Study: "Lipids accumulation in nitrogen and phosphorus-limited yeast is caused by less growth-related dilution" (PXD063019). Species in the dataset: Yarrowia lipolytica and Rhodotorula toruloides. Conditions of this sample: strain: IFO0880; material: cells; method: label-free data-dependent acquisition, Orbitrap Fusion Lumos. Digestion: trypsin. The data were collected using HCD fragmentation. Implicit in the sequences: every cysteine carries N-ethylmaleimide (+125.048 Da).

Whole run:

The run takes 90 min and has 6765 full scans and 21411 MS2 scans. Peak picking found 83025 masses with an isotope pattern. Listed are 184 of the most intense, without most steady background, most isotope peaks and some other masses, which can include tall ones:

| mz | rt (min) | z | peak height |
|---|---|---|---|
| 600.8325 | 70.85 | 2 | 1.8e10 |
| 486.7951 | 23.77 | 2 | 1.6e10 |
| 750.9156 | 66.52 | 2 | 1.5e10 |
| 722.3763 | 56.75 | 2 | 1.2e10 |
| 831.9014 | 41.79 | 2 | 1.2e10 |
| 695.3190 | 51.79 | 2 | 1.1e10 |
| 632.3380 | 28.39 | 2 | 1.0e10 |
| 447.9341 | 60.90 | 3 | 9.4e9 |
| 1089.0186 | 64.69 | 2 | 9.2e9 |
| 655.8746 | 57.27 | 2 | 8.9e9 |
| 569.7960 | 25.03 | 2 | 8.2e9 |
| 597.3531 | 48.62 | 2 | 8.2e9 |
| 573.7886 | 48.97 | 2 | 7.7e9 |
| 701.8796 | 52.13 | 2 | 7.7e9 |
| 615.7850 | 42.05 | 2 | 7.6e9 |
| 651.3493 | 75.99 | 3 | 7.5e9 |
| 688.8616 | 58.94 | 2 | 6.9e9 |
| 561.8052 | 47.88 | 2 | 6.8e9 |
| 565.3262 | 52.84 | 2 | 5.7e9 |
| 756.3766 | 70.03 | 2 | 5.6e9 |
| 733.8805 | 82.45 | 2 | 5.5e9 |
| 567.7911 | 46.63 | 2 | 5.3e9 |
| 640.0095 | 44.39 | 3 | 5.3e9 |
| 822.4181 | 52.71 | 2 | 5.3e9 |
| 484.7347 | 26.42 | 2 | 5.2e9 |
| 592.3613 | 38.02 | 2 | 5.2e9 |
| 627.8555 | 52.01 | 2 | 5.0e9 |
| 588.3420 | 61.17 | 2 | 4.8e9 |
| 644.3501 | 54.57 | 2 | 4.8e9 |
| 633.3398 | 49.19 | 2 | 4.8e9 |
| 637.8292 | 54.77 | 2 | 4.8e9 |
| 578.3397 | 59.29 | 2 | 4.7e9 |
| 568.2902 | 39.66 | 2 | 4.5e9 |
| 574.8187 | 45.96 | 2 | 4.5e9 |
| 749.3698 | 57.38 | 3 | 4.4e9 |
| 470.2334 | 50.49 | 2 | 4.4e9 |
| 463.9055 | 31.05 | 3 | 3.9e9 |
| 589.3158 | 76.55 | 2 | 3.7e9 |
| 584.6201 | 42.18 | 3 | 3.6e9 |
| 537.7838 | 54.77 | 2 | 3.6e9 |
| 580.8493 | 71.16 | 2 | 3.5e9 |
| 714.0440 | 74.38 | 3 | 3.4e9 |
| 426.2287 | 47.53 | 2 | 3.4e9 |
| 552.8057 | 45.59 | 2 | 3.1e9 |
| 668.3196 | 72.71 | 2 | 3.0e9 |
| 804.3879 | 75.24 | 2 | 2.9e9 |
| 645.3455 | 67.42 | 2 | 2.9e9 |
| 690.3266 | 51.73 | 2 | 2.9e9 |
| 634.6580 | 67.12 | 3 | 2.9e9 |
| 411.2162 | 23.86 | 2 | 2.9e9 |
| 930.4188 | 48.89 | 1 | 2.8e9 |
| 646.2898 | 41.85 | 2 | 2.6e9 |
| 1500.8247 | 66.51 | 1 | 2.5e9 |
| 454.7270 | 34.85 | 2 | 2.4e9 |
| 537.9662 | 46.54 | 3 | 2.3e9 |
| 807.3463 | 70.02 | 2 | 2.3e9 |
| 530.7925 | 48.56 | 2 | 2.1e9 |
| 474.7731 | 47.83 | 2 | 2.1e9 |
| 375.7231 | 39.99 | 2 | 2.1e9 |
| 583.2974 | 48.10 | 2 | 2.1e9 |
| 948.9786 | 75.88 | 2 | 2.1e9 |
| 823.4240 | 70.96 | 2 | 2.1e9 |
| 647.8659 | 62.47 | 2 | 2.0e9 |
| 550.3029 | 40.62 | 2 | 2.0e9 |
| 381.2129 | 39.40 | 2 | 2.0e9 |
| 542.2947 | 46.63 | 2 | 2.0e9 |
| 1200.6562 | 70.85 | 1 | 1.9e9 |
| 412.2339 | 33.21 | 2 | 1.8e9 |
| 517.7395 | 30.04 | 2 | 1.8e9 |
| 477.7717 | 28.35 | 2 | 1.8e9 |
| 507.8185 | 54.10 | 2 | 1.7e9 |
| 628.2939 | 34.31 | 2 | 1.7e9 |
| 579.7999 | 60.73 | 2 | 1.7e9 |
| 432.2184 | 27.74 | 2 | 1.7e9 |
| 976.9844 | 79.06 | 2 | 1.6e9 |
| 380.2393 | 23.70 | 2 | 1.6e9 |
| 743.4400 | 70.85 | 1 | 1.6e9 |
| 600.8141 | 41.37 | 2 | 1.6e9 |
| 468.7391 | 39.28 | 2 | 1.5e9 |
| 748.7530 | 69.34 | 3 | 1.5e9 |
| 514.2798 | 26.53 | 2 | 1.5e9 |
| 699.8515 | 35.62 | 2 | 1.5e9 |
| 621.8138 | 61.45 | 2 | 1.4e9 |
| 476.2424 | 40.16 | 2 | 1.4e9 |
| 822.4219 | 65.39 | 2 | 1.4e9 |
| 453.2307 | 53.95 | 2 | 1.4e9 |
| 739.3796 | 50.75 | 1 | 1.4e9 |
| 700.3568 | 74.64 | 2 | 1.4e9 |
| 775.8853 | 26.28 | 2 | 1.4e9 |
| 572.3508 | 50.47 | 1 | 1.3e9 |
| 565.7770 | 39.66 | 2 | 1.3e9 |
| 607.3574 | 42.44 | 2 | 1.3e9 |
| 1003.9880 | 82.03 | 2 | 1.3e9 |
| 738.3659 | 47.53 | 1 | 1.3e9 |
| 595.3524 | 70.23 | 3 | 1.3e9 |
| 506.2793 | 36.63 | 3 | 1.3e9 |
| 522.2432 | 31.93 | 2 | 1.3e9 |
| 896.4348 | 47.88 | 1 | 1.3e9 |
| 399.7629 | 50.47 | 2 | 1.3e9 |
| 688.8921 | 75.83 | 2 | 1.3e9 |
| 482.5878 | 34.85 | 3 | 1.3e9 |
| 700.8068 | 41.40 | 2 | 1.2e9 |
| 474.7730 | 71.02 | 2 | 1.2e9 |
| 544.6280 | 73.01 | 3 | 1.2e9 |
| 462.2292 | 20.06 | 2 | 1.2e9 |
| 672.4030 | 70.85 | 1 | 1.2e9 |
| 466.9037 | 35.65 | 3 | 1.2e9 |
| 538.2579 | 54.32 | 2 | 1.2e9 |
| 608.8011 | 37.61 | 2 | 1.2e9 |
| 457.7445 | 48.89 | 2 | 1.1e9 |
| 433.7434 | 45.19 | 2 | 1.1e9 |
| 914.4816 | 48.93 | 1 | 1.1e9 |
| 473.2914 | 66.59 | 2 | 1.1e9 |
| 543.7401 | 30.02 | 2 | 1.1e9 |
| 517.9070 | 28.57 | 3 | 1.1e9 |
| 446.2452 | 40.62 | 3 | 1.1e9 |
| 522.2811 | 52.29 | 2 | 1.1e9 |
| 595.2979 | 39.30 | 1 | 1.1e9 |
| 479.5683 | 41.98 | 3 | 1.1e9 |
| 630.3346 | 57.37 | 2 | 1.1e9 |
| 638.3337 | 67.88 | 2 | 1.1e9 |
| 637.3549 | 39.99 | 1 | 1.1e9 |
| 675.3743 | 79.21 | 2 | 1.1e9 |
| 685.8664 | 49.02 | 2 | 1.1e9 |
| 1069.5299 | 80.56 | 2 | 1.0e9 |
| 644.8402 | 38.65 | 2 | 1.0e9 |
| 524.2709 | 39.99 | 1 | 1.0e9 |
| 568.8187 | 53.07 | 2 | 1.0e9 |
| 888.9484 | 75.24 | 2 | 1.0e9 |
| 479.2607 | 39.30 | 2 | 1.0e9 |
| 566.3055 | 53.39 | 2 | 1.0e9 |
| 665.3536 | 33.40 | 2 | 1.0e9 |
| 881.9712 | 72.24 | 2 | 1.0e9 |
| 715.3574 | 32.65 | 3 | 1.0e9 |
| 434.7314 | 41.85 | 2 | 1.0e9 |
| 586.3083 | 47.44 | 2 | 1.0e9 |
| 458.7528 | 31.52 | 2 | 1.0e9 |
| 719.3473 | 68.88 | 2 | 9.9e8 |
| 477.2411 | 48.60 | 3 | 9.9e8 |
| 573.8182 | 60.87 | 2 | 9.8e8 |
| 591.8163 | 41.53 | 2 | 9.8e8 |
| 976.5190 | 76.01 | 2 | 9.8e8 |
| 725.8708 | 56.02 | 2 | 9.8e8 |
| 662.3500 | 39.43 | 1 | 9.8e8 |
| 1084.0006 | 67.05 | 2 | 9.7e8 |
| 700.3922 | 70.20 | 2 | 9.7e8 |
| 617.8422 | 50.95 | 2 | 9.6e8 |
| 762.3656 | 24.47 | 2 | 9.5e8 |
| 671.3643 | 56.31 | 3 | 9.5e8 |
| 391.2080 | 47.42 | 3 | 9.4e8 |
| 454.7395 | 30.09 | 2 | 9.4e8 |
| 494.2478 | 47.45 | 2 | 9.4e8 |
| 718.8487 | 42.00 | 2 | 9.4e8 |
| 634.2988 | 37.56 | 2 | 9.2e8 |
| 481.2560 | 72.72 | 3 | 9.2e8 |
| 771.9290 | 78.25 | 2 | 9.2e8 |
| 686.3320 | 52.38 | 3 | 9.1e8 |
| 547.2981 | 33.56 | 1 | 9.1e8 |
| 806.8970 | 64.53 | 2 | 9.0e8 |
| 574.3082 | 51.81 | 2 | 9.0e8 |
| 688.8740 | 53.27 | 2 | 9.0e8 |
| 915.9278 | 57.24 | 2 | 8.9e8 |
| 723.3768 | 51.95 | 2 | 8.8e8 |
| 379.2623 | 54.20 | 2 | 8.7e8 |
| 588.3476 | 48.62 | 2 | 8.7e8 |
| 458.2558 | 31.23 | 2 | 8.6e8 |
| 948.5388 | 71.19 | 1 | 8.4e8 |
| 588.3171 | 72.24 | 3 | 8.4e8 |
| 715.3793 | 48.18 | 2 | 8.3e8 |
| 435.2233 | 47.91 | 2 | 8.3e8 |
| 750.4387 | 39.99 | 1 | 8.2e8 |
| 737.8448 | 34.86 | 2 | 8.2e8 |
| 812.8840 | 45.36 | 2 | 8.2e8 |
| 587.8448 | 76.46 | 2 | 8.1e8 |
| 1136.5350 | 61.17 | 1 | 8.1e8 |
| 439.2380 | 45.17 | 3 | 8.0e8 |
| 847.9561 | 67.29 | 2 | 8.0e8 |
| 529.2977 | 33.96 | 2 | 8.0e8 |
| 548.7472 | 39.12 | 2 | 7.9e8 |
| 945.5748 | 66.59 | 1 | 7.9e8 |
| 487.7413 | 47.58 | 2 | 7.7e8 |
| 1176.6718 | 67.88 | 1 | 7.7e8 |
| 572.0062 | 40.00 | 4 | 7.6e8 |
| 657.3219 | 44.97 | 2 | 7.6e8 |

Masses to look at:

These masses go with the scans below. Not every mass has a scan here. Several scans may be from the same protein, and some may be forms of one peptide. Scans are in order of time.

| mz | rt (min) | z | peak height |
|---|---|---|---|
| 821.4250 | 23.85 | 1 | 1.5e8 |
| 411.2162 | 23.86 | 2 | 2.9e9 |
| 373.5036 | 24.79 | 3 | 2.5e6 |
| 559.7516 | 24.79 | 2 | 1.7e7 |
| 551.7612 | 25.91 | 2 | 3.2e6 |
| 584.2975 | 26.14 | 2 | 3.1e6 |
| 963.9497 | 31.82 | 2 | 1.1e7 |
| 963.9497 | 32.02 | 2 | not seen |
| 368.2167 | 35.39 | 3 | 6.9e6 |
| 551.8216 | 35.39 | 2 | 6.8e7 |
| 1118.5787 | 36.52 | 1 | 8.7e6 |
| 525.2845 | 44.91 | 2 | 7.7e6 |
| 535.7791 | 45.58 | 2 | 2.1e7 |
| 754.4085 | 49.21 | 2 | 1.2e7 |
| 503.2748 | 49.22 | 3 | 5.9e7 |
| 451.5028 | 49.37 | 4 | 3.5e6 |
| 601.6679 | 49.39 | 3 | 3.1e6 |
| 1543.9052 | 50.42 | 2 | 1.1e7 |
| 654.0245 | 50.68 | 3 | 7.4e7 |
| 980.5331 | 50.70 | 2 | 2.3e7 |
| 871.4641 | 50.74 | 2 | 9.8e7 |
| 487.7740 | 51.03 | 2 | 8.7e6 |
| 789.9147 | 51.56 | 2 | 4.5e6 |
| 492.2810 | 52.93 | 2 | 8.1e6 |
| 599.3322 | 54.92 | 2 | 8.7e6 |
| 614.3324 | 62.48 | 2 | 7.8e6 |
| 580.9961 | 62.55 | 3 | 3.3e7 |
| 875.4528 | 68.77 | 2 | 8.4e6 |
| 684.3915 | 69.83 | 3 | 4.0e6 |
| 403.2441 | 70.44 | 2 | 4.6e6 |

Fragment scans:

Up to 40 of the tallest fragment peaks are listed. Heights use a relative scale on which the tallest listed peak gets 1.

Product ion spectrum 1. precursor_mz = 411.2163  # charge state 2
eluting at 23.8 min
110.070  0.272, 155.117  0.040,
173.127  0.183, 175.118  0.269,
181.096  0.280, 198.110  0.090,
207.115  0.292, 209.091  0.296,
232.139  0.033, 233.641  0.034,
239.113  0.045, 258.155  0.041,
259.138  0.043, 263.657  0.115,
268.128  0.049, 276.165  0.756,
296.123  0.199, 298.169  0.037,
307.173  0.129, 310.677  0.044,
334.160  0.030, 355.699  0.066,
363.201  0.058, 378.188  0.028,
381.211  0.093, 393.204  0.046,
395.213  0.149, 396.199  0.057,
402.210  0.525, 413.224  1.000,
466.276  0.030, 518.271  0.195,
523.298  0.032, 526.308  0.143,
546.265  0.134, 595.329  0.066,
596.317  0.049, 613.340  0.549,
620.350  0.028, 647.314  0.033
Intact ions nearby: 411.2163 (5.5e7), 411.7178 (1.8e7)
Matched peaks: 175.118 -> y1, 276.165 -> y2, 413.224 -> y3, 526.308 -> y4, 263.657 -> y4++, 613.340 -> y5, 307.173 -> y5++, 355.699 -> y6++, 209.091 -> b2, 296.123 -> b3, 546.265 -> b5, 647.314 -> b6, 258.155 -> y2-H2O, 259.138 -> y2-NH3, 395.213 -> y3-H2O, 396.199 -> y3-NH3, 595.329 -> y5-H2O, 596.317 -> y5-NH3, 298.169 -> y5-H2O++, 181.096 -> a2, 268.128 -> a3, 518.271 -> a5, 402.210 -> parent-H2O++, 239.113 -> internal HT, 110.070 -> imm(H)
Peptide matches:
1) (pyro)-QPSLHTR	99%

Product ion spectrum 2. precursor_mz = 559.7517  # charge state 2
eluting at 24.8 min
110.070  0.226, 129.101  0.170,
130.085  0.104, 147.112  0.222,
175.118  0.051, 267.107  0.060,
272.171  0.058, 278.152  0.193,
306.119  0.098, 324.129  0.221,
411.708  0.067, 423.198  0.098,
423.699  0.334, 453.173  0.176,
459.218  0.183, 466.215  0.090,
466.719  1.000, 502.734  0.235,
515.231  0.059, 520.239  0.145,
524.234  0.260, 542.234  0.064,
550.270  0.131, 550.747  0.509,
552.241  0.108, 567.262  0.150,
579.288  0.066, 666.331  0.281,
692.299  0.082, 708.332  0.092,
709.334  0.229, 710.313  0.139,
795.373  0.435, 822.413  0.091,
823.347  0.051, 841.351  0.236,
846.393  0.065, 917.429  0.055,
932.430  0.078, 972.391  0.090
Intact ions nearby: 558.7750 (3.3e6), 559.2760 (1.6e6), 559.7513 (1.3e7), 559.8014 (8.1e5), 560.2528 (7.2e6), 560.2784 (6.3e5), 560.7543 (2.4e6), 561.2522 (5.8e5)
Matched peaks: 147.112 -> y1, 278.152 -> y2, 466.215 -> y4, 567.262 -> y5, 666.331 -> y6, 795.373 -> y7, 932.430 -> y8, 466.719 -> y8++, 524.234 -> y9++, 324.129 -> b3, 453.173 -> b4, 552.241 -> b5, 710.313 -> b7, 841.351 -> b8, 972.391 -> b9, 129.101 -> y1-H2O, 130.085 -> y1-NH3, 515.231 -> y9-H2O++, 306.119 -> b3-H2O, 692.299 -> b7-H2O, 823.347 -> b8-H2O, 550.747 -> parent-H2O++, 267.107 -> internal HE, 110.070 -> imm(H)
Peptide matches:
1) ADHEVTGMMK	99%

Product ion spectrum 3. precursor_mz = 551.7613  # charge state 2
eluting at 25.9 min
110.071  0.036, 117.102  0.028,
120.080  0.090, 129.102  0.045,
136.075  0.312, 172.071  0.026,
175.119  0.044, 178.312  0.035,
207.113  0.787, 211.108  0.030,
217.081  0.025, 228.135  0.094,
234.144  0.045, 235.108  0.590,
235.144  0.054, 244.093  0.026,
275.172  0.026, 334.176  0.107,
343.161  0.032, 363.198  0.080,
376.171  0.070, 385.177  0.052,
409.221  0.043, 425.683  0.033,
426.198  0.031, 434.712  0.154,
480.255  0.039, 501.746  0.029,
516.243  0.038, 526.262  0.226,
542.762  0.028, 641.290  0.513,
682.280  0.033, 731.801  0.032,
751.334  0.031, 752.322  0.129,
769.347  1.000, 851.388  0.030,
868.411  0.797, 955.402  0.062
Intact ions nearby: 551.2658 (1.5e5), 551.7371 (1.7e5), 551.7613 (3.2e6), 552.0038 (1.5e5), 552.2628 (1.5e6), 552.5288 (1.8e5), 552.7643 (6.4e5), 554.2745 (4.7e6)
Matched peaks: 175.119 -> y1, 363.198 -> y3, 526.262 -> y4, 641.290 -> y5, 769.347 -> y6, 385.177 -> y6++, 868.411 -> y7, 434.712 -> y7++, 516.243 -> y8++, 235.108 -> b2, 334.176 -> b3, 751.334 -> y6-H2O, 752.322 -> y6-NH3, 376.171 -> y6-H2O++, 851.388 -> y7-NH3, 426.198 -> y7-NH3++, 207.113 -> a2, 542.762 -> parent-H2O++, 228.135 -> internal VQ, 244.093 -> internal QD, 343.161 -> internal VQD, 136.075 -> imm(Y)
Peptide matches:
1) AYVQDYSTR	99%

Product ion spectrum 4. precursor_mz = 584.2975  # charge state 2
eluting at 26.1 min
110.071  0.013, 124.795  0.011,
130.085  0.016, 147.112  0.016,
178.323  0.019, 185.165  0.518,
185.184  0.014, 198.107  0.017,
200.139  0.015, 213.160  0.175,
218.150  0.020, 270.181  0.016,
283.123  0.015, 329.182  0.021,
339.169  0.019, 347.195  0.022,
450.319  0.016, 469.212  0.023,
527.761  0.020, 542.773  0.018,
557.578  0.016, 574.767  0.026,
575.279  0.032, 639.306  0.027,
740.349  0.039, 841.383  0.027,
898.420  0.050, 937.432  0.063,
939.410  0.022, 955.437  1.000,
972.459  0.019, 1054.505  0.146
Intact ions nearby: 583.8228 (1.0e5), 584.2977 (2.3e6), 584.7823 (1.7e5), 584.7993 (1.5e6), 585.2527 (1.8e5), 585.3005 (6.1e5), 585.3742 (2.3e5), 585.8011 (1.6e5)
Matched peaks: 147.112 -> y1, 218.150 -> y2, 347.195 -> y3, 639.306 -> y5, 740.349 -> y6, 841.383 -> y7, 898.420 -> y8, 955.437 -> y9, 1054.505 -> y10, 527.761 -> y10++, 213.160 -> b2, 270.181 -> b3, 130.085 -> y1-NH3, 200.139 -> y2-H2O, 329.182 -> y3-H2O, 937.432 -> y9-H2O, 469.212 -> y9-H2O++, 185.165 -> a2
Peptide matches:
1) IVGGTTYEEAK	99%

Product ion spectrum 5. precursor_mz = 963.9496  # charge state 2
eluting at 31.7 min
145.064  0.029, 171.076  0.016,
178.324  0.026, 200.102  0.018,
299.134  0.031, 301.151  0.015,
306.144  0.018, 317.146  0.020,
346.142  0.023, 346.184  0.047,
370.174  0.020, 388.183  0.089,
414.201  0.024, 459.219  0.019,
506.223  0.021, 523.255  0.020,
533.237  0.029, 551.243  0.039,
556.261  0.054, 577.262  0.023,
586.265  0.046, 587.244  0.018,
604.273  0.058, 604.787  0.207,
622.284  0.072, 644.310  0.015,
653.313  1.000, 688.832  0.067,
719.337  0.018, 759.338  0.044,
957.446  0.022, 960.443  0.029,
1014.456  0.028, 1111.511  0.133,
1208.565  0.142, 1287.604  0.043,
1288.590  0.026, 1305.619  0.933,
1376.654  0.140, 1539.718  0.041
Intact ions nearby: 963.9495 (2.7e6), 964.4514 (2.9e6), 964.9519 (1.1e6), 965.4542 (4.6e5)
Matched peaks: 346.184 -> y3, 759.338 -> y7, 957.446 -> y9, 1014.456 -> y10, 1111.511 -> y11, 556.261 -> y11++, 1208.565 -> y12, 604.787 -> y12++, 1305.619 -> y13, 653.313 -> y13++, 1376.654 -> y14, 688.832 -> y14++, 1539.718 -> y15, 317.146 -> b3, 388.183 -> b4, 551.243 -> b5, 622.284 -> b6, 719.337 -> b7, 1287.604 -> y13-H2O, 1288.590 -> y13-NH3, 644.310 -> y13-H2O++, 171.076 -> b2-H2O, 299.134 -> b3-H2O, 370.174 -> b4-H2O, 533.237 -> b5-H2O, 604.273 -> b6-H2O, 523.255 -> a5, 200.102 -> internal QA, 301.151 -> internal TQA, 306.144 -> internal AYA
Peptide matches:
1) STQAYAPPPGPTPSNDGNR	99%

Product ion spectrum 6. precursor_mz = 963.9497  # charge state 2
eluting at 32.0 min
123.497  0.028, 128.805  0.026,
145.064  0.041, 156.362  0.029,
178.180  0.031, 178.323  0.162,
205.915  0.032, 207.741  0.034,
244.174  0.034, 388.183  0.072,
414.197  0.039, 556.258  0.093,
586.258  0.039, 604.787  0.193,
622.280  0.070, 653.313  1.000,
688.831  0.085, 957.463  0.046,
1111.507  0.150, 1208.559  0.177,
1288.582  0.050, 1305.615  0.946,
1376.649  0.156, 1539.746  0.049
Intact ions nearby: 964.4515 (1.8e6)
Same precursor as scan 5 and at about the same time. Shared peaks include scan 5's y11, y11++, y12, y12++, y13, y13++, y14 and y14++.
Matched peaks: 1111.507 -> y11, 556.258 -> y11++, 1208.559 -> y12, 604.787 -> y12++, 1305.615 -> y13, 653.313 -> y13++, 1376.649 -> y14, 688.831 -> y14++, 388.183 -> b4, 622.280 -> b6, 1288.582 -> y13-NH3
Peptide matches:
1) STQAYAPPPGPTPSNDGNR	90%

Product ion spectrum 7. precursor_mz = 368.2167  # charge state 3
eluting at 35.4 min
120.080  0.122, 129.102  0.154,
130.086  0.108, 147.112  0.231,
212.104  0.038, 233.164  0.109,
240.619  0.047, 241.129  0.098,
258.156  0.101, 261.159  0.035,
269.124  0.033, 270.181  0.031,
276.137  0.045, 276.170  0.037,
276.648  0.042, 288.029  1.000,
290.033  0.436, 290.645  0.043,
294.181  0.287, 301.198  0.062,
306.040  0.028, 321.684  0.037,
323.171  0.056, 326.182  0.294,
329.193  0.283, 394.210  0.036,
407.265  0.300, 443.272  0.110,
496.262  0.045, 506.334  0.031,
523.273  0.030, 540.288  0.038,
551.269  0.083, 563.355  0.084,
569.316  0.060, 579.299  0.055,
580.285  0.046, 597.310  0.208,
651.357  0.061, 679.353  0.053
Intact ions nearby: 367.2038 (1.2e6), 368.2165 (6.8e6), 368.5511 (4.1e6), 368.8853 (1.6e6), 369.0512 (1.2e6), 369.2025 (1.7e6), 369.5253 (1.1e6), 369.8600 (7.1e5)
Matched peaks: 147.112 -> y1, 294.181 -> y2, 407.265 -> y3, 506.334 -> y4, 563.355 -> y5, 258.156 -> b2, 329.193 -> b3, 540.288 -> b5, 597.310 -> b6, 129.102 -> y1-H2O, 130.086 -> y1-NH3, 276.170 -> y2-H2O, 241.129 -> b2-NH3, 579.299 -> b6-H2O, 580.285 -> b6-NH3, 290.645 -> b6-NH3++, 679.353 -> b7-NH3, 301.198 -> a3, 569.316 -> a6, 212.104 -> internal PN, 233.164 -> internal LF-CO, 261.159 -> internal LF, 269.124 -> internal PNG, 270.181 -> internal GVL, 120.080 -> imm(F)
Peptide matches:
1) TRAPNGVLFK	99%

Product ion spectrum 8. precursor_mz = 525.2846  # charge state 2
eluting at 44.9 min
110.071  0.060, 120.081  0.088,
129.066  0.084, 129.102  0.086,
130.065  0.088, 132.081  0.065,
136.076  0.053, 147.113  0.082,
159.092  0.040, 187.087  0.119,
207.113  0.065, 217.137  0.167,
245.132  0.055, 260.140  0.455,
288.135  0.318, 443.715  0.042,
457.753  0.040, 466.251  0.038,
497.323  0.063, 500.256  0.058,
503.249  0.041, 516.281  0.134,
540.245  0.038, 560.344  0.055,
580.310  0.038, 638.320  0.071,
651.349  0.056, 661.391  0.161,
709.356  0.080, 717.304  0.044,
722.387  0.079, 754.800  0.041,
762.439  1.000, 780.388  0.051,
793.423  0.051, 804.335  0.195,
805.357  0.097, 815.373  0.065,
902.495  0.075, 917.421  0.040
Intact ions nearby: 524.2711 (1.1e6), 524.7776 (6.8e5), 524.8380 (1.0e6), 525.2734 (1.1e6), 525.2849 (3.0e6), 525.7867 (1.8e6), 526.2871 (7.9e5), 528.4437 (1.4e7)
Matched peaks: 147.113 -> y1, 560.344 -> y5, 661.391 -> y6, 762.439 -> y7, 288.135 -> b2, 129.102 -> y1-H2O, 466.251 -> y8-NH3++, 260.140 -> a2, 516.281 -> parent-H2O++, 159.092 -> imm(W)
Peptide matches:
1) TWTTSNVLK	98%

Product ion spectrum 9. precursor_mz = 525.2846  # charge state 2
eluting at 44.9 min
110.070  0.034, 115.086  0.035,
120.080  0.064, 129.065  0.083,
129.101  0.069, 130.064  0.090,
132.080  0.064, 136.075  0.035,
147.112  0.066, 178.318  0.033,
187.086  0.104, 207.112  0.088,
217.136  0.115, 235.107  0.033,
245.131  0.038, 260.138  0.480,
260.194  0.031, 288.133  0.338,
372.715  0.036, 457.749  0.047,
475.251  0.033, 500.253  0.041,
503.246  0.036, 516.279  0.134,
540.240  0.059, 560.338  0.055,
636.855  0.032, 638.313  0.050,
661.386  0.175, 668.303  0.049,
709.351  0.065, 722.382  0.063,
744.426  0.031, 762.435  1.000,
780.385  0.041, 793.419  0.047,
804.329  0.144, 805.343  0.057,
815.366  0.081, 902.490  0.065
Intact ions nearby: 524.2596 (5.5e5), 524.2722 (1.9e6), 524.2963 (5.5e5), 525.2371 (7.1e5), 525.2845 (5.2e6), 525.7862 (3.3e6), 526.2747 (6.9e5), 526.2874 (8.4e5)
Same precursor as scan 8 and at about the same time. Recurring here: that scan's b2, y1, y5, y6 and y7.
Matched peaks: 147.112 -> y1, 260.194 -> y2, 560.338 -> y5, 661.386 -> y6, 762.435 -> y7, 288.133 -> b2, 129.101 -> y1-H2O, 744.426 -> y7-H2O, 372.715 -> y7-H2O++, 260.138 -> a2, 516.279 -> parent-H2O++
Peptide matches:
1) TWTTSNVLK	99%

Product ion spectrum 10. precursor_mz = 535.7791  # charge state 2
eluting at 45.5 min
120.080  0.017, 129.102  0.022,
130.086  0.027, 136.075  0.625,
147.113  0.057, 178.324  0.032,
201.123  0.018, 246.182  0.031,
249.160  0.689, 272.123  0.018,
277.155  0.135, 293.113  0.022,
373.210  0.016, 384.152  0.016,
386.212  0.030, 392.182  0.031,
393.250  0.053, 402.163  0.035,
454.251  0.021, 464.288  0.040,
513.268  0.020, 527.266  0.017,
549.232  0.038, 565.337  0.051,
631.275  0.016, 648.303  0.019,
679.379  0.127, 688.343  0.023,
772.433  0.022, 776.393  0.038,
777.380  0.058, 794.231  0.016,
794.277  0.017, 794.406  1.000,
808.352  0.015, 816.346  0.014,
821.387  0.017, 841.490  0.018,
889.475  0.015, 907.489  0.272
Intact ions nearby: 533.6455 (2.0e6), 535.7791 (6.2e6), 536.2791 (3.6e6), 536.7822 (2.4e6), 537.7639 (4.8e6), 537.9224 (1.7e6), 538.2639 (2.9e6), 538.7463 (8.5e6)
Matched peaks: 147.113 -> y1, 246.182 -> y2, 393.250 -> y3, 464.288 -> y4, 565.337 -> y5, 679.379 -> y6, 794.406 -> y7, 907.489 -> y8, 454.251 -> y8++, 277.155 -> b2, 392.182 -> b3, 129.102 -> y1-H2O, 130.086 -> y1-NH3, 776.393 -> y7-H2O, 777.380 -> y7-NH3, 889.475 -> y8-H2O, 808.352 -> b7-NH3, 249.160 -> a2, 527.266 -> parent-NH3++, 402.163 -> internal DNTA, 120.080 -> imm(F), 136.075 -> imm(Y)
Peptide matches:
1) YLDNTAFVK	99%

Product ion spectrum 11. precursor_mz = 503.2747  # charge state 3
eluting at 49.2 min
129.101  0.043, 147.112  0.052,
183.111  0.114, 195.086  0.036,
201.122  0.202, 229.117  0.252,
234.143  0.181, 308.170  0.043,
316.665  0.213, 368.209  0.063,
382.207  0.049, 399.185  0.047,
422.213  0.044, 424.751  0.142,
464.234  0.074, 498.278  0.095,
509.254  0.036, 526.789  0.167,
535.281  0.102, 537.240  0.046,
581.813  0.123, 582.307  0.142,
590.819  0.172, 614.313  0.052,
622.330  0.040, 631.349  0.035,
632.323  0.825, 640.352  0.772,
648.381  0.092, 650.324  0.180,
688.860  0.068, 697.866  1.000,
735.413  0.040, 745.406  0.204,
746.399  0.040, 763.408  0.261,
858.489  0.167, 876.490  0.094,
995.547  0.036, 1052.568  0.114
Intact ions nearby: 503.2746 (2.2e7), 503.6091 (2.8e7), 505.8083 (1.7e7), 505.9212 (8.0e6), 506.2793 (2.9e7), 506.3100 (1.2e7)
Matched peaks: 147.112 -> y1, 234.143 -> y2, 464.234 -> y4, 632.323 -> y6, 316.665 -> y6++, 745.406 -> y7, 858.489 -> y8, 995.547 -> y9, 498.278 -> y9++, 1052.568 -> y10, 526.789 -> y10++, 590.819 -> y11++, 640.352 -> y12++, 697.866 -> y13++, 229.117 -> b2, 650.324 -> b6, 763.408 -> b7, 382.207 -> b7++, 876.490 -> b8, 129.101 -> y1-H2O, 614.313 -> y6-H2O, 581.813 -> y11-H2O++, 582.307 -> y11-NH3++, 631.349 -> y12-H2O++, 688.860 -> y13-H2O++, 201.122 -> a2, 622.330 -> a6, 735.413 -> a7, 195.086 -> internal GH, 308.170 -> internal GHL, 399.185 -> internal PATQ(deam), 422.213 -> internal VQGH
Peptide matches:
1) LDVQGHLLPATQ(deam)SK	98%

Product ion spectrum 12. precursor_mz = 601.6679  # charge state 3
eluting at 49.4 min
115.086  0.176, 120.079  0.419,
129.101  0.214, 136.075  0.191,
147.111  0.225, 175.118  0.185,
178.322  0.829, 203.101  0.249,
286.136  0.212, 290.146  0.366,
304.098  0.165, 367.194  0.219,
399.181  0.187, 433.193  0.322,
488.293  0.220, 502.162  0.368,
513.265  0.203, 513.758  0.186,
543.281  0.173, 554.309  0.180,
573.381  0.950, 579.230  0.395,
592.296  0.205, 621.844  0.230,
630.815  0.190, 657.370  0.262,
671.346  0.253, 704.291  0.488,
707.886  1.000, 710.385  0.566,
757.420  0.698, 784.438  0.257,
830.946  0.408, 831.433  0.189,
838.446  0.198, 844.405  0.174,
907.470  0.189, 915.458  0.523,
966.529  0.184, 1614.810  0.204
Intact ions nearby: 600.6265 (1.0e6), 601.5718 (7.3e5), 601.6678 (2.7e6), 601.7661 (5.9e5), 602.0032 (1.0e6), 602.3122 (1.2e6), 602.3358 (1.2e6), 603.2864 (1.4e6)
Matched peaks: 175.118 -> y1, 710.385 -> y6, 838.446 -> y7, 966.529 -> y8, 621.844 -> y10++, 657.370 -> y11++, 707.886 -> y12++, 757.420 -> y13++, 830.946 -> y14++, 554.309 -> y14+++, 290.146 -> b3, 543.281 -> b6-H2O, 115.086 -> a2, 120.079 -> imm(F), 136.075 -> imm(Y)
Peptide matches:
1) AAFVTAIYKQPSLHTR	99%

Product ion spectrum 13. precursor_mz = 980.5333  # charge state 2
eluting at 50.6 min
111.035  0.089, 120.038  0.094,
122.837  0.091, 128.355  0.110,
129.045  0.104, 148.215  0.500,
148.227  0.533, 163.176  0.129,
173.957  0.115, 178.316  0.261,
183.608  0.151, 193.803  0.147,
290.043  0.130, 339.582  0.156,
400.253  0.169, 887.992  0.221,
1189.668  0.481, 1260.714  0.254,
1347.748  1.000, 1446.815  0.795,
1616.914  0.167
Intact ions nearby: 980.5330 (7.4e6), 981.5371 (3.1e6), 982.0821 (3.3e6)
Matched peaks: 400.253 -> y4, 1189.668 -> y11, 1260.714 -> y12, 1347.748 -> y13, 1446.815 -> y14, 1616.914 -> y16, 887.992 -> y18++
Peptide matches:
1) ANSAGIVSAGYTQALRPGVK	90%

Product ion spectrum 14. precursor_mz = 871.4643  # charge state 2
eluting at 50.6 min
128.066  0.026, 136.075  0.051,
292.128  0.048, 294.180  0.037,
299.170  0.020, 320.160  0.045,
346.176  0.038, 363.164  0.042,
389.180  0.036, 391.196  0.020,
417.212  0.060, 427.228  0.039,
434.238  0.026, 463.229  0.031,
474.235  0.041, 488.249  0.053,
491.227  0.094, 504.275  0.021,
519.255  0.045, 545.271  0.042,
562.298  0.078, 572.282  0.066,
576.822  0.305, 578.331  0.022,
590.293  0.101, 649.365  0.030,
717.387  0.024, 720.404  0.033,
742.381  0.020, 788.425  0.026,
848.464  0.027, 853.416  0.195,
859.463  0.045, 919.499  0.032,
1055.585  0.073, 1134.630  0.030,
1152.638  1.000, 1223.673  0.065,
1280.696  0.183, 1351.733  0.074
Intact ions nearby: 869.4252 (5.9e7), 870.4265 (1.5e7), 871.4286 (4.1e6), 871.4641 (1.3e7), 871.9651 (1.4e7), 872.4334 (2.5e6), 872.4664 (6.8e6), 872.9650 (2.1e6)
Matched peaks: 504.275 -> y6, 717.387 -> y9, 788.425 -> y10, 859.463 -> y11, 1055.585 -> y13, 1152.638 -> y14, 576.822 -> y14++, 1223.673 -> y15, 1280.696 -> y16, 1351.733 -> y17, 320.160 -> b3, 391.196 -> b4, 519.255 -> b6, 590.293 -> b7, 1134.630 -> y14-H2O, 572.282 -> b7-H2O, 562.298 -> a7, 292.128 -> internal GYA, 294.180 -> internal PPV, 363.164 -> internal GYAA, 136.075 -> imm(Y)
Peptide matches:
1) VGYAAGAPPVAAAAAAGAASK	99%

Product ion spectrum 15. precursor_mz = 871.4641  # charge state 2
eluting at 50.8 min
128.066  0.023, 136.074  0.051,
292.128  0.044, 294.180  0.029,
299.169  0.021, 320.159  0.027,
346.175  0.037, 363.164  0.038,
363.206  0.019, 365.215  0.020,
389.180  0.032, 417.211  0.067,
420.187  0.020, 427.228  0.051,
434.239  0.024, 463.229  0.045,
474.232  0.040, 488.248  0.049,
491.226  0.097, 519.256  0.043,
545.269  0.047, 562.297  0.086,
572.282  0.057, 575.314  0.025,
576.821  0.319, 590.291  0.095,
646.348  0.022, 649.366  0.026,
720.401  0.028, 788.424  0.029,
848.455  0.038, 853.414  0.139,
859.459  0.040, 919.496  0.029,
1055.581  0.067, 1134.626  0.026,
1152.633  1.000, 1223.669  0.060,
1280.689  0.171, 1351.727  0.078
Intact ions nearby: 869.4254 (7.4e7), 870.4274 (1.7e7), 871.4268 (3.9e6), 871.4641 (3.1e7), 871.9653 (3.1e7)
Same precursor as scan 14 and at about the same time. Shared peaks include scan 14's y10, y11, y13, y14, y14++, y15, y16 and y17.
Matched peaks: 575.314 -> y7, 646.348 -> y8, 788.424 -> y10, 859.459 -> y11, 1055.581 -> y13, 1152.633 -> y14, 576.821 -> y14++, 1223.669 -> y15, 1280.689 -> y16, 1351.727 -> y17, 320.159 -> b3, 519.256 -> b6, 590.291 -> b7, 1134.626 -> y14-H2O, 572.282 -> b7-H2O, 562.297 -> a7, 292.128 -> internal GYA, 294.180 -> internal PPV, 363.164 -> internal GYAA, 365.215 -> internal APPV, 136.074 -> imm(Y)
Peptide matches:
1) VGYAAGAPPVAAAAAAGAASK	99%

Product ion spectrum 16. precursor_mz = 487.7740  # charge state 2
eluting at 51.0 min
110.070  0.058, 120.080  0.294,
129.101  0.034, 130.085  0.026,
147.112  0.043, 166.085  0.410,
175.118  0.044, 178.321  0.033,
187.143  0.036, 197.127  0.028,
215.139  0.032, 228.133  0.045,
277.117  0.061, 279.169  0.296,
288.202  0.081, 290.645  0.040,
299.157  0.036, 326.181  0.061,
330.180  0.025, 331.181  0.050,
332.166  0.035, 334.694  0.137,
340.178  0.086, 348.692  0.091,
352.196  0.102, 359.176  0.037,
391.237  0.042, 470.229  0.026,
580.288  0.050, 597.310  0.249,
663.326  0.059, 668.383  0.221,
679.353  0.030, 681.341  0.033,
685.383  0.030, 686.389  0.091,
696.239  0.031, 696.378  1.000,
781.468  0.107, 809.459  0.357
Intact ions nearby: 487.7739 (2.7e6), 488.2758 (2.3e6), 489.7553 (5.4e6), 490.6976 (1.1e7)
Matched peaks: 166.085 -> y1, 279.169 -> y2, 597.310 -> b6, 299.157 -> b6++, 696.378 -> b7, 348.692 -> b7++, 809.459 -> b8, 290.645 -> b6-NH3++, 679.353 -> b7-NH3, 340.178 -> b7-NH3++, 668.383 -> a7, 781.468 -> a8, 120.080 -> imm(F)
Peptide matches:
1) TRAPNGVLF	45%
2) anything else	55%

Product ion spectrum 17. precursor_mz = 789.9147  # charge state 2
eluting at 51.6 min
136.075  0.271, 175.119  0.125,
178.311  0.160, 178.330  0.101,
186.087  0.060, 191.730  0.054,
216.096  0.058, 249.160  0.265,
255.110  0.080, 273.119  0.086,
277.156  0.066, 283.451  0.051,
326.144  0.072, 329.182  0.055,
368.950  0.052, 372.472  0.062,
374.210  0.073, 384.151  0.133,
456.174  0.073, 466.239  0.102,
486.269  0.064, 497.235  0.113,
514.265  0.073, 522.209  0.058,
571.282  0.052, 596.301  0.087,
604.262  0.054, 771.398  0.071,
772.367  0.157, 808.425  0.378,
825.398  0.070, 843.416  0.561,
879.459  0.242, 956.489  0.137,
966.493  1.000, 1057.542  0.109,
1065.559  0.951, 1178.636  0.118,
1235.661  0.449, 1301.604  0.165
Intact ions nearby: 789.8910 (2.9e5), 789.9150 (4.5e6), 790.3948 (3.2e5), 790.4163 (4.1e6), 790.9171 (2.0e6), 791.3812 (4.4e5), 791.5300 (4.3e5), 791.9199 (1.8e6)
Compared with scan 13, the neutral mass is about 381.24 Da lighter. Shifted by that mass: that scan's y11 to 808.425 (y7 here), y12 to 879.459 (y8 here), y13 to 966.493 (y9 here), y14 to 1065.559 (y10 here), y16 to 1235.661 (y12 here).
Matched peaks: 175.119 -> y1, 808.425 -> y7, 879.459 -> y8, 966.493 -> y9, 1065.559 -> y10, 1178.636 -> y11, 1235.661 -> y12, 186.087 -> b2, 273.119 -> b3, 514.265 -> b6, 771.398 -> b9, 255.110 -> b3-H2O, 326.144 -> b4-H2O, 384.151 -> b5-NH3, 497.235 -> b6-NH3, 596.301 -> b7-NH3, 216.096 -> internal SAG, 329.182 -> internal SAGI, 136.075 -> imm(Y)
Peptide matches:
1) ANSAGIVSAGYTQALR	99%

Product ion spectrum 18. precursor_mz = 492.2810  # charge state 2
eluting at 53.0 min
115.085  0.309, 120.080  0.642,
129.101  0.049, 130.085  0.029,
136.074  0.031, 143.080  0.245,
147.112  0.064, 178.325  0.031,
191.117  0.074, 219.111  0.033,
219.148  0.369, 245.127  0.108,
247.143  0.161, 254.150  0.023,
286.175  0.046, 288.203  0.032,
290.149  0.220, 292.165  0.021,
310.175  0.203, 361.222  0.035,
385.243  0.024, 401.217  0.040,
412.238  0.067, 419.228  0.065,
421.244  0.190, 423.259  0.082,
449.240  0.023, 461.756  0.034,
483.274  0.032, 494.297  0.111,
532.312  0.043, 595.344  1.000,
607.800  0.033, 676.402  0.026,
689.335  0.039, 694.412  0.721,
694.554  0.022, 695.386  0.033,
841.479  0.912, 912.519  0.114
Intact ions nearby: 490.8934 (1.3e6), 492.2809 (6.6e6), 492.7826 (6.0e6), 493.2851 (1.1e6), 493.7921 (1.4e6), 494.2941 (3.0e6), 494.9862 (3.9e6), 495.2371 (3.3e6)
Matched peaks: 147.112 -> y1, 310.175 -> y2, 423.259 -> y3, 494.297 -> y4, 595.344 -> y5, 694.412 -> y6, 841.479 -> y7, 421.244 -> y7++, 912.519 -> y8, 143.080 -> b2, 290.149 -> b3, 129.101 -> y1-H2O, 130.085 -> y1-NH3, 292.165 -> y2-H2O, 676.402 -> y6-H2O, 412.238 -> y7-H2O++, 115.085 -> a2, 483.274 -> parent-H2O++, 191.117 -> internal AF-CO, 219.111 -> internal AF, 219.148 -> internal FV-CO, 247.143 -> internal FV, 286.175 -> internal TAI, 385.243 -> internal VTAI, 419.228 -> internal AFVT, 449.240 -> internal TAIY, 120.080 -> imm(F), 136.074 -> imm(Y)
Peptide matches:
1) AAFVTAIYK	99%

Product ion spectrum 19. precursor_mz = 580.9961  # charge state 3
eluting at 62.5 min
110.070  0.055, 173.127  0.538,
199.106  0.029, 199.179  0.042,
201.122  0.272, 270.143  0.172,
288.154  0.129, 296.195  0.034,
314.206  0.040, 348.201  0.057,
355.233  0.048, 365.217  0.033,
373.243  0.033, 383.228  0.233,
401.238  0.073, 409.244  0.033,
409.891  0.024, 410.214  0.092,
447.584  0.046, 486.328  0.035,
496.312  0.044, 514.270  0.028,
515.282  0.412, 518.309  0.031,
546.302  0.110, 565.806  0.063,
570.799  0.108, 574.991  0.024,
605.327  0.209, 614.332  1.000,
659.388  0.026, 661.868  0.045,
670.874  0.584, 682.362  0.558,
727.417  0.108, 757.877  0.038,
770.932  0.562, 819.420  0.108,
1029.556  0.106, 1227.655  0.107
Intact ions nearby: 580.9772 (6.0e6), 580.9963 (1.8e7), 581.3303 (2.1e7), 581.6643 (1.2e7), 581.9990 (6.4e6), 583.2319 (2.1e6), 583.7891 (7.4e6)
Matched peaks: 514.270 -> y4, 682.362 -> y6, 819.420 -> y7, 410.214 -> y7++, 1029.556 -> y9, 515.282 -> y9++, 565.806 -> y10++, 1227.655 -> y11, 614.332 -> y11++, 670.874 -> y12++, 727.417 -> y13++, 770.932 -> y14++, 201.122 -> b2, 288.154 -> b3, 401.238 -> b4, 605.327 -> y11-H2O++, 661.868 -> y12-H2O++, 270.143 -> b3-H2O, 383.228 -> b4-H2O, 496.312 -> b5-H2O, 173.127 -> a2, 373.243 -> a4, 574.991 -> parent-H2O+++, 199.106 -> internal PT, 296.195 -> internal LSI-H2O, 314.206 -> internal LSI, 348.201 -> internal PLH, 409.244 -> internal LPTP, 546.302 -> internal PTPLH, 110.070 -> imm(H)
Peptide matches:
1) SLSILPTPLHPAPNQR	99%

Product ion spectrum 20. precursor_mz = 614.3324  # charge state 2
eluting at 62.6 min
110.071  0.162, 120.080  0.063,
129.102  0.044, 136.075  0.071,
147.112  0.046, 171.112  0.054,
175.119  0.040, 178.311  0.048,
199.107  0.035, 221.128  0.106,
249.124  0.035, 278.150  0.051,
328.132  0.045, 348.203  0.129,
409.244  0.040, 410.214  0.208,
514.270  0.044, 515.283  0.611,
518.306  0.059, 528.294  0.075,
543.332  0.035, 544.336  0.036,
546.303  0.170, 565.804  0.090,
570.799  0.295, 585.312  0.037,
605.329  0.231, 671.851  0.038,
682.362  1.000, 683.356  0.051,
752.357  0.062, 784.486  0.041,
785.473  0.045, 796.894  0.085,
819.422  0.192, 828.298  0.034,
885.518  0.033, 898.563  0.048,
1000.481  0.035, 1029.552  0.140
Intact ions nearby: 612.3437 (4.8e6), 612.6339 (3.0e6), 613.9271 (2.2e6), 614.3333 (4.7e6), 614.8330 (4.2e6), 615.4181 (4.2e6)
Against scan 19, the neutral mass is about 513.32 Da lighter. The peaks in common include scan 19's y4, y6, y7, y7++, y9, y9++ and y10++.
Matched peaks: 175.119 -> y1, 514.270 -> y4, 585.312 -> y5, 682.362 -> y6, 819.422 -> y7, 410.214 -> y7++, 1029.552 -> y9, 515.283 -> y9++, 565.804 -> y10++, 199.107 -> b2, 409.244 -> b4, 546.303 -> b5, 278.150 -> b3-H2O, 528.294 -> b5-H2O, 171.112 -> a2, 518.306 -> a5, 605.329 -> parent-H2O++, 348.203 -> internal PLH, 110.071 -> imm(H)
Peptide matches:
1) PTPLHPAPNQR	99%

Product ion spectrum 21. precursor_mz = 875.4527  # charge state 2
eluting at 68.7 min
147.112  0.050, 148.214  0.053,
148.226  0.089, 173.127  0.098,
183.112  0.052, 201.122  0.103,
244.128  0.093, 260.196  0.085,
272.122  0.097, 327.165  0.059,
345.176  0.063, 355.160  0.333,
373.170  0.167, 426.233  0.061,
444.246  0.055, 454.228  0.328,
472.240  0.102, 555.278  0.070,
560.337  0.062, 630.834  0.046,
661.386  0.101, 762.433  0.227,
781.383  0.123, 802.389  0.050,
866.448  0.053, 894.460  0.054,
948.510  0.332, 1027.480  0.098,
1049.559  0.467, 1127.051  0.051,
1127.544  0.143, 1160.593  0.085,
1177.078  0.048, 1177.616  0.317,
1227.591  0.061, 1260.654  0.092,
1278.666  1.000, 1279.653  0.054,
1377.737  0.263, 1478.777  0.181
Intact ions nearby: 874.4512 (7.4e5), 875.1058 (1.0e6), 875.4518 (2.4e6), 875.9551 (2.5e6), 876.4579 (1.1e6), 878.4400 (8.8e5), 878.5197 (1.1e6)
Relative to scan 8, the neutral mass is about 700.34 Da heavier. The peaks in common include scan 8's y1, y5, y6 and y7.
Matched peaks: 147.112 -> y1, 260.196 -> y2, 560.337 -> y5, 661.386 -> y6, 762.433 -> y7, 948.510 -> y8, 1049.559 -> y9, 1177.616 -> y10, 1278.666 -> y11, 1377.737 -> y12, 1478.777 -> y13, 272.122 -> b3, 373.170 -> b4, 472.240 -> b5, 802.389 -> b8, 1160.593 -> y10-NH3, 1260.654 -> y11-H2O, 630.834 -> y11-H2O++, 355.160 -> b4-H2O, 454.228 -> b5-H2O, 555.278 -> b6-H2O, 244.128 -> a3, 345.176 -> a4, 444.246 -> a5, 866.448 -> parent-H2O++, 173.127 -> internal VT-CO, 183.112 -> internal VT-H2O, 201.122 -> internal VT
Peptide matches:
1) N(deam)GVTVTQTWTTSNVLK	98%

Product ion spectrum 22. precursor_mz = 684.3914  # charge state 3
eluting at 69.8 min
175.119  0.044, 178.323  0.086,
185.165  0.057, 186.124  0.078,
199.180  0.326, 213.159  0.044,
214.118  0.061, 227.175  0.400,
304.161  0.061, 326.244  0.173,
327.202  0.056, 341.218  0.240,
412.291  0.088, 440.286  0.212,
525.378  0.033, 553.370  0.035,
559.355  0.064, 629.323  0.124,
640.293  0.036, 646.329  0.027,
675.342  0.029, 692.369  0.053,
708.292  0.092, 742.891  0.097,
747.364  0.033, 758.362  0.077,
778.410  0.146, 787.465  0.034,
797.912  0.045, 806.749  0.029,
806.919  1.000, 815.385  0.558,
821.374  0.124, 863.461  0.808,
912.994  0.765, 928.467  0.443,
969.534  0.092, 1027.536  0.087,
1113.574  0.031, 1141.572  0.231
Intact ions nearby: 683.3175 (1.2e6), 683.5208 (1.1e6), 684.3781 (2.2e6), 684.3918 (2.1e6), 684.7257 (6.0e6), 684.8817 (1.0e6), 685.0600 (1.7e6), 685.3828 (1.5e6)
Matched peaks: 175.119 -> y1, 559.355 -> y5, 787.465 -> y7, 1113.574 -> y10, 692.369 -> y12++, 742.891 -> y13++, 778.410 -> y14++, 806.919 -> y15++, 863.461 -> y16++, 912.994 -> y17++, 969.534 -> y18++, 227.175 -> b2, 326.244 -> b3, 797.912 -> y15-H2O++, 199.180 -> a2, 185.165 -> internal LV-CO, 213.159 -> internal LV, 341.218 -> internal VLGA
Peptide matches:
1) ILVLGATNRPNDIDSAILR	99%

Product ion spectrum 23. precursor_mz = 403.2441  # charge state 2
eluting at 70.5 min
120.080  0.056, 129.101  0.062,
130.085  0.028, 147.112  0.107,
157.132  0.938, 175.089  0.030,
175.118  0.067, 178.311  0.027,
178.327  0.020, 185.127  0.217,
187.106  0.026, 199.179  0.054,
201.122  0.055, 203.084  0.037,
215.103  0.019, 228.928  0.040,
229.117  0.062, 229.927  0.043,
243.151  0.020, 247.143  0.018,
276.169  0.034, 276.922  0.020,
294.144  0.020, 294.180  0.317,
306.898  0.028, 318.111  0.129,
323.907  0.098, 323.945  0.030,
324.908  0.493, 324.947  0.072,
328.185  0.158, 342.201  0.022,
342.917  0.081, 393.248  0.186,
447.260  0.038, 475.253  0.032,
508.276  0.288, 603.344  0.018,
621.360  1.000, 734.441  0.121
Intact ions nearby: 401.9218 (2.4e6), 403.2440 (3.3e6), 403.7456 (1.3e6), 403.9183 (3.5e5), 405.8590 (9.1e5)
Matched peaks: 147.112 -> y1, 294.180 -> y2, 393.248 -> y3, 508.276 -> y4, 621.360 -> y5, 734.441 -> y6, 185.127 -> b2, 129.101 -> y1-H2O, 130.085 -> y1-NH3, 276.169 -> y2-H2O, 603.344 -> y5-H2O, 157.132 -> a2, 187.106 -> internal DV-CO, 201.122 -> internal LD-CO, 215.103 -> internal DV, 229.117 -> internal LD, 247.143 -> internal VF, 328.185 -> internal LDV, 342.201 -> internal LLD, 475.253 -> internal LDVF, 120.080 -> imm(F)
Peptide matches:
1) ALLDVFK	99%

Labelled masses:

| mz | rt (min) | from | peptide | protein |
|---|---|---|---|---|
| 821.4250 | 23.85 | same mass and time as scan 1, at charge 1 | (pyro)-QPSLHTR | BY PROTMAP: gi|472585755|gb|EMS23306.1| voltage-dependent ion-selective channel [Rhodosporidium toruloides NP11] gi|647400558|emb|CDR46128.1| RHTO0S12e00760g1_1 [Rhodosporidium toruloides] (A0A0K3CMF3) |
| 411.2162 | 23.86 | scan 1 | (pyro)-QPSLHTR | BY PROTMAP: gi|472585755|gb|EMS23306.1| voltage-dependent ion-selective channel [Rhodosporidium toruloides NP11] gi|647400558|emb|CDR46128.1| RHTO0S12e00760g1_1 [Rhodosporidium toruloides] (A0A0K3CMF3) |
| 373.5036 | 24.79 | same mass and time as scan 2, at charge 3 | ADHEVTGMMK | RHTO0S09e02828g1_1 (A0A061BBM6) |
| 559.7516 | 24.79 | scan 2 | ADHEVTGMMK | RHTO0S09e02828g1_1 (A0A061BBM6) |
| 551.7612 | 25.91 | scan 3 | AYVQDYSTR | BY PROTMAP: gi|342319034|gb|EGU10986.1| Vacuolar protein sorting-associated protein 45 [Rhodotorula glutinis ATCC 204091] (A0A0K3CPN8) |
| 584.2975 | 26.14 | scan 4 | IVGGTTYEEAK | BY PROTMAP: gi|342319034|gb|EGU10986.1| Vacuolar protein sorting-associated protein 45 [Rhodotorula glutinis ATCC 204091] (A0A0K3CPN8) |
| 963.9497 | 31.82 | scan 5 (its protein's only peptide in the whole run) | STQAYAPPPGPTPSNDGNR | WW domain-containing protein (A0A0K3CEG5) (rests on one peptide) |
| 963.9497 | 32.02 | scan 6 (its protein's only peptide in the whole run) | STQAYAPPPGPTPSNDGNR | WW domain-containing protein (A0A0K3CEG5) (rests on one peptide) |
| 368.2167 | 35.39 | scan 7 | TRAPNGVLFK | BY PROTMAP: gi|472585755|gb|EMS23306.1| voltage-dependent ion-selective channel [Rhodosporidium toruloides NP11] gi|647400558|emb|CDR46128.1| RHTO0S12e00760g1_1 [Rhodosporidium toruloides] (A0A0K3CMF3) |
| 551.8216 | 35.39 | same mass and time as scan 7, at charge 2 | TRAPNGVLFK | BY PROTMAP: gi|472585755|gb|EMS23306.1| voltage-dependent ion-selective channel [Rhodosporidium toruloides NP11] gi|647400558|emb|CDR46128.1| RHTO0S12e00760g1_1 [Rhodosporidium toruloides] (A0A0K3CMF3) |
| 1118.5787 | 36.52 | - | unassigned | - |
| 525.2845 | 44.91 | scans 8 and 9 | TWTTSNVLK | BY PROTMAP: gi|472585755|gb|EMS23306.1| voltage-dependent ion-selective channel [Rhodosporidium toruloides NP11] gi|647400558|emb|CDR46128.1| RHTO0S12e00760g1_1 [Rhodosporidium toruloides] (A0A0K3CMF3) |
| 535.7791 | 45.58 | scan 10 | YLDNTAFVK | BY PROTMAP: gi|472585755|gb|EMS23306.1| voltage-dependent ion-selective channel [Rhodosporidium toruloides NP11] gi|647400558|emb|CDR46128.1| RHTO0S12e00760g1_1 [Rhodosporidium toruloides] (A0A0K3CMF3) |
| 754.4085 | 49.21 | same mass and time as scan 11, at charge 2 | LDVQGHLLPATQ(deam)SK | BY PROTMAP: gi|472585755|gb|EMS23306.1| voltage-dependent ion-selective channel [Rhodosporidium toruloides NP11] gi|647400558|emb|CDR46128.1| RHTO0S12e00760g1_1 [Rhodosporidium toruloides] (A0A0K3CMF3) |
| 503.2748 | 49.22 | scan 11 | LDVQGHLLPATQ(deam)SK | BY PROTMAP: gi|472585755|gb|EMS23306.1| voltage-dependent ion-selective channel [Rhodosporidium toruloides NP11] gi|647400558|emb|CDR46128.1| RHTO0S12e00760g1_1 [Rhodosporidium toruloides] (A0A0K3CMF3) |
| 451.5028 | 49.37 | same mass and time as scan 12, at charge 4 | AAFVTAIYKQPSLHTR | BY PROTMAP: gi|472585755|gb|EMS23306.1| voltage-dependent ion-selective channel [Rhodosporidium toruloides NP11] gi|647400558|emb|CDR46128.1| RHTO0S12e00760g1_1 [Rhodosporidium toruloides] (A0A0K3CMF3) |
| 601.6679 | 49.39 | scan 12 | AAFVTAIYKQPSLHTR | BY PROTMAP: gi|472585755|gb|EMS23306.1| voltage-dependent ion-selective channel [Rhodosporidium toruloides NP11] gi|647400558|emb|CDR46128.1| RHTO0S12e00760g1_1 [Rhodosporidium toruloides] (A0A0K3CMF3) |
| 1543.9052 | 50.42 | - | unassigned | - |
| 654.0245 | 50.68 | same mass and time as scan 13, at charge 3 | ANSAGIVSAGYTQALRPGVK | BY PROTMAP: gi|472585755|gb|EMS23306.1| voltage-dependent ion-selective channel [Rhodosporidium toruloides NP11] gi|647400558|emb|CDR46128.1| RHTO0S12e00760g1_1 [Rhodosporidium toruloides] (A0A0K3CMF3) |
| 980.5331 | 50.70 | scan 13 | ANSAGIVSAGYTQALRPGVK | BY PROTMAP: gi|472585755|gb|EMS23306.1| voltage-dependent ion-selective channel [Rhodosporidium toruloides NP11] gi|647400558|emb|CDR46128.1| RHTO0S12e00760g1_1 [Rhodosporidium toruloides] (A0A0K3CMF3) |
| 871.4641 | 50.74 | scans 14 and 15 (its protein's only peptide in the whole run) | VGYAAGAPPVAAAAAAGAASK | Peptide alpha-N-acetyltransferase Nat2 (A0A511KC73) (rests on one peptide) |
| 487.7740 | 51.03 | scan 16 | TRAPNGVLF (only a guess) | BY PROTMAP: gi|472585755|gb|EMS23306.1| voltage-dependent ion-selective channel [Rhodosporidium toruloides NP11] gi|647400558|emb|CDR46128.1| RHTO0S12e00760g1_1 [Rhodosporidium toruloides] (A0A0K3CMF3), if the peptide is right |
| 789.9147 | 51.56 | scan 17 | ANSAGIVSAGYTQALR | BY PROTMAP: gi|472585755|gb|EMS23306.1| voltage-dependent ion-selective channel [Rhodosporidium toruloides NP11] gi|647400558|emb|CDR46128.1| RHTO0S12e00760g1_1 [Rhodosporidium toruloides] (A0A0K3CMF3) |
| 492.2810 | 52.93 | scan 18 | AAFVTAIYK | BY PROTMAP: gi|472585755|gb|EMS23306.1| voltage-dependent ion-selective channel [Rhodosporidium toruloides NP11] gi|647400558|emb|CDR46128.1| RHTO0S12e00760g1_1 [Rhodosporidium toruloides] (A0A0K3CMF3) |
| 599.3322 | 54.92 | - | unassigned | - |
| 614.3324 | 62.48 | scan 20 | PTPLHPAPNQR | BY PROTMAP: gi|342319034|gb|EGU10986.1| Vacuolar protein sorting-associated protein 45 [Rhodotorula glutinis ATCC 204091] (A0A0K3CPN8) |
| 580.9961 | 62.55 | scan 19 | SLSILPTPLHPAPNQR | BY PROTMAP: gi|342319034|gb|EGU10986.1| Vacuolar protein sorting-associated protein 45 [Rhodotorula glutinis ATCC 204091] (A0A0K3CPN8) |
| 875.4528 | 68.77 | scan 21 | N(deam)GVTVTQTWTTSNVLK | BY PROTMAP: gi|472585755|gb|EMS23306.1| voltage-dependent ion-selective channel [Rhodosporidium toruloides NP11] gi|647400558|emb|CDR46128.1| RHTO0S12e00760g1_1 [Rhodosporidium toruloides] (A0A0K3CMF3) |
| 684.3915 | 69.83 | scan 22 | ILVLGATNRPNDIDSAILR | RHTO0S09e02828g1_1 (A0A061BBM6) |
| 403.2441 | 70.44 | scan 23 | ALLDVFK | BY PROTMAP: gi|472585755|gb|EMS23306.1| voltage-dependent ion-selective channel [Rhodosporidium toruloides NP11] gi|647400558|emb|CDR46128.1| RHTO0S12e00760g1_1 [Rhodosporidium toruloides] (A0A0K3CMF3) |

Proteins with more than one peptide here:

- Scans 1, 7, 8, 9, 10, 11, 12, 13, 17, 18, 21 and 23: 11 peptides of BY PROTMAP: gi|472585755|gb|EMS23306.1| voltage-dependent ion-selective channel [Rhodosporidium toruloides NP11] gi|647400558|emb|CDR46128.1| RHTO0S12e00760g1_1 [Rhodosporidium toruloides] (FGENESH: predicted gene_14.240, A0A0K3CMF3). These scans cover residues 40-49, 74-89, 104-140, 235-243 and 246-265 of its 292 residues. Scan 16 may belong here too.
- Scans 2 and 22: 2 peptides of RHTO0S09e02828g1_1 (RHTO0S_09e02828g, A0A061BBM6). These scans cover residues 201-210 and 228-246 of its 362 residues.
- Scans 3, 4, 19 and 20: 4 peptides of BY PROTMAP: gi|342319034|gb|EGU10986.1| Vacuolar protein sorting-associated protein 45 [Rhodotorula glutinis ATCC 204091] (FGENESH: predicted gene_14.73, A0A0K3CPN8). These scans cover residues 396-411, 565-573 and 785-795 of its 936 residues.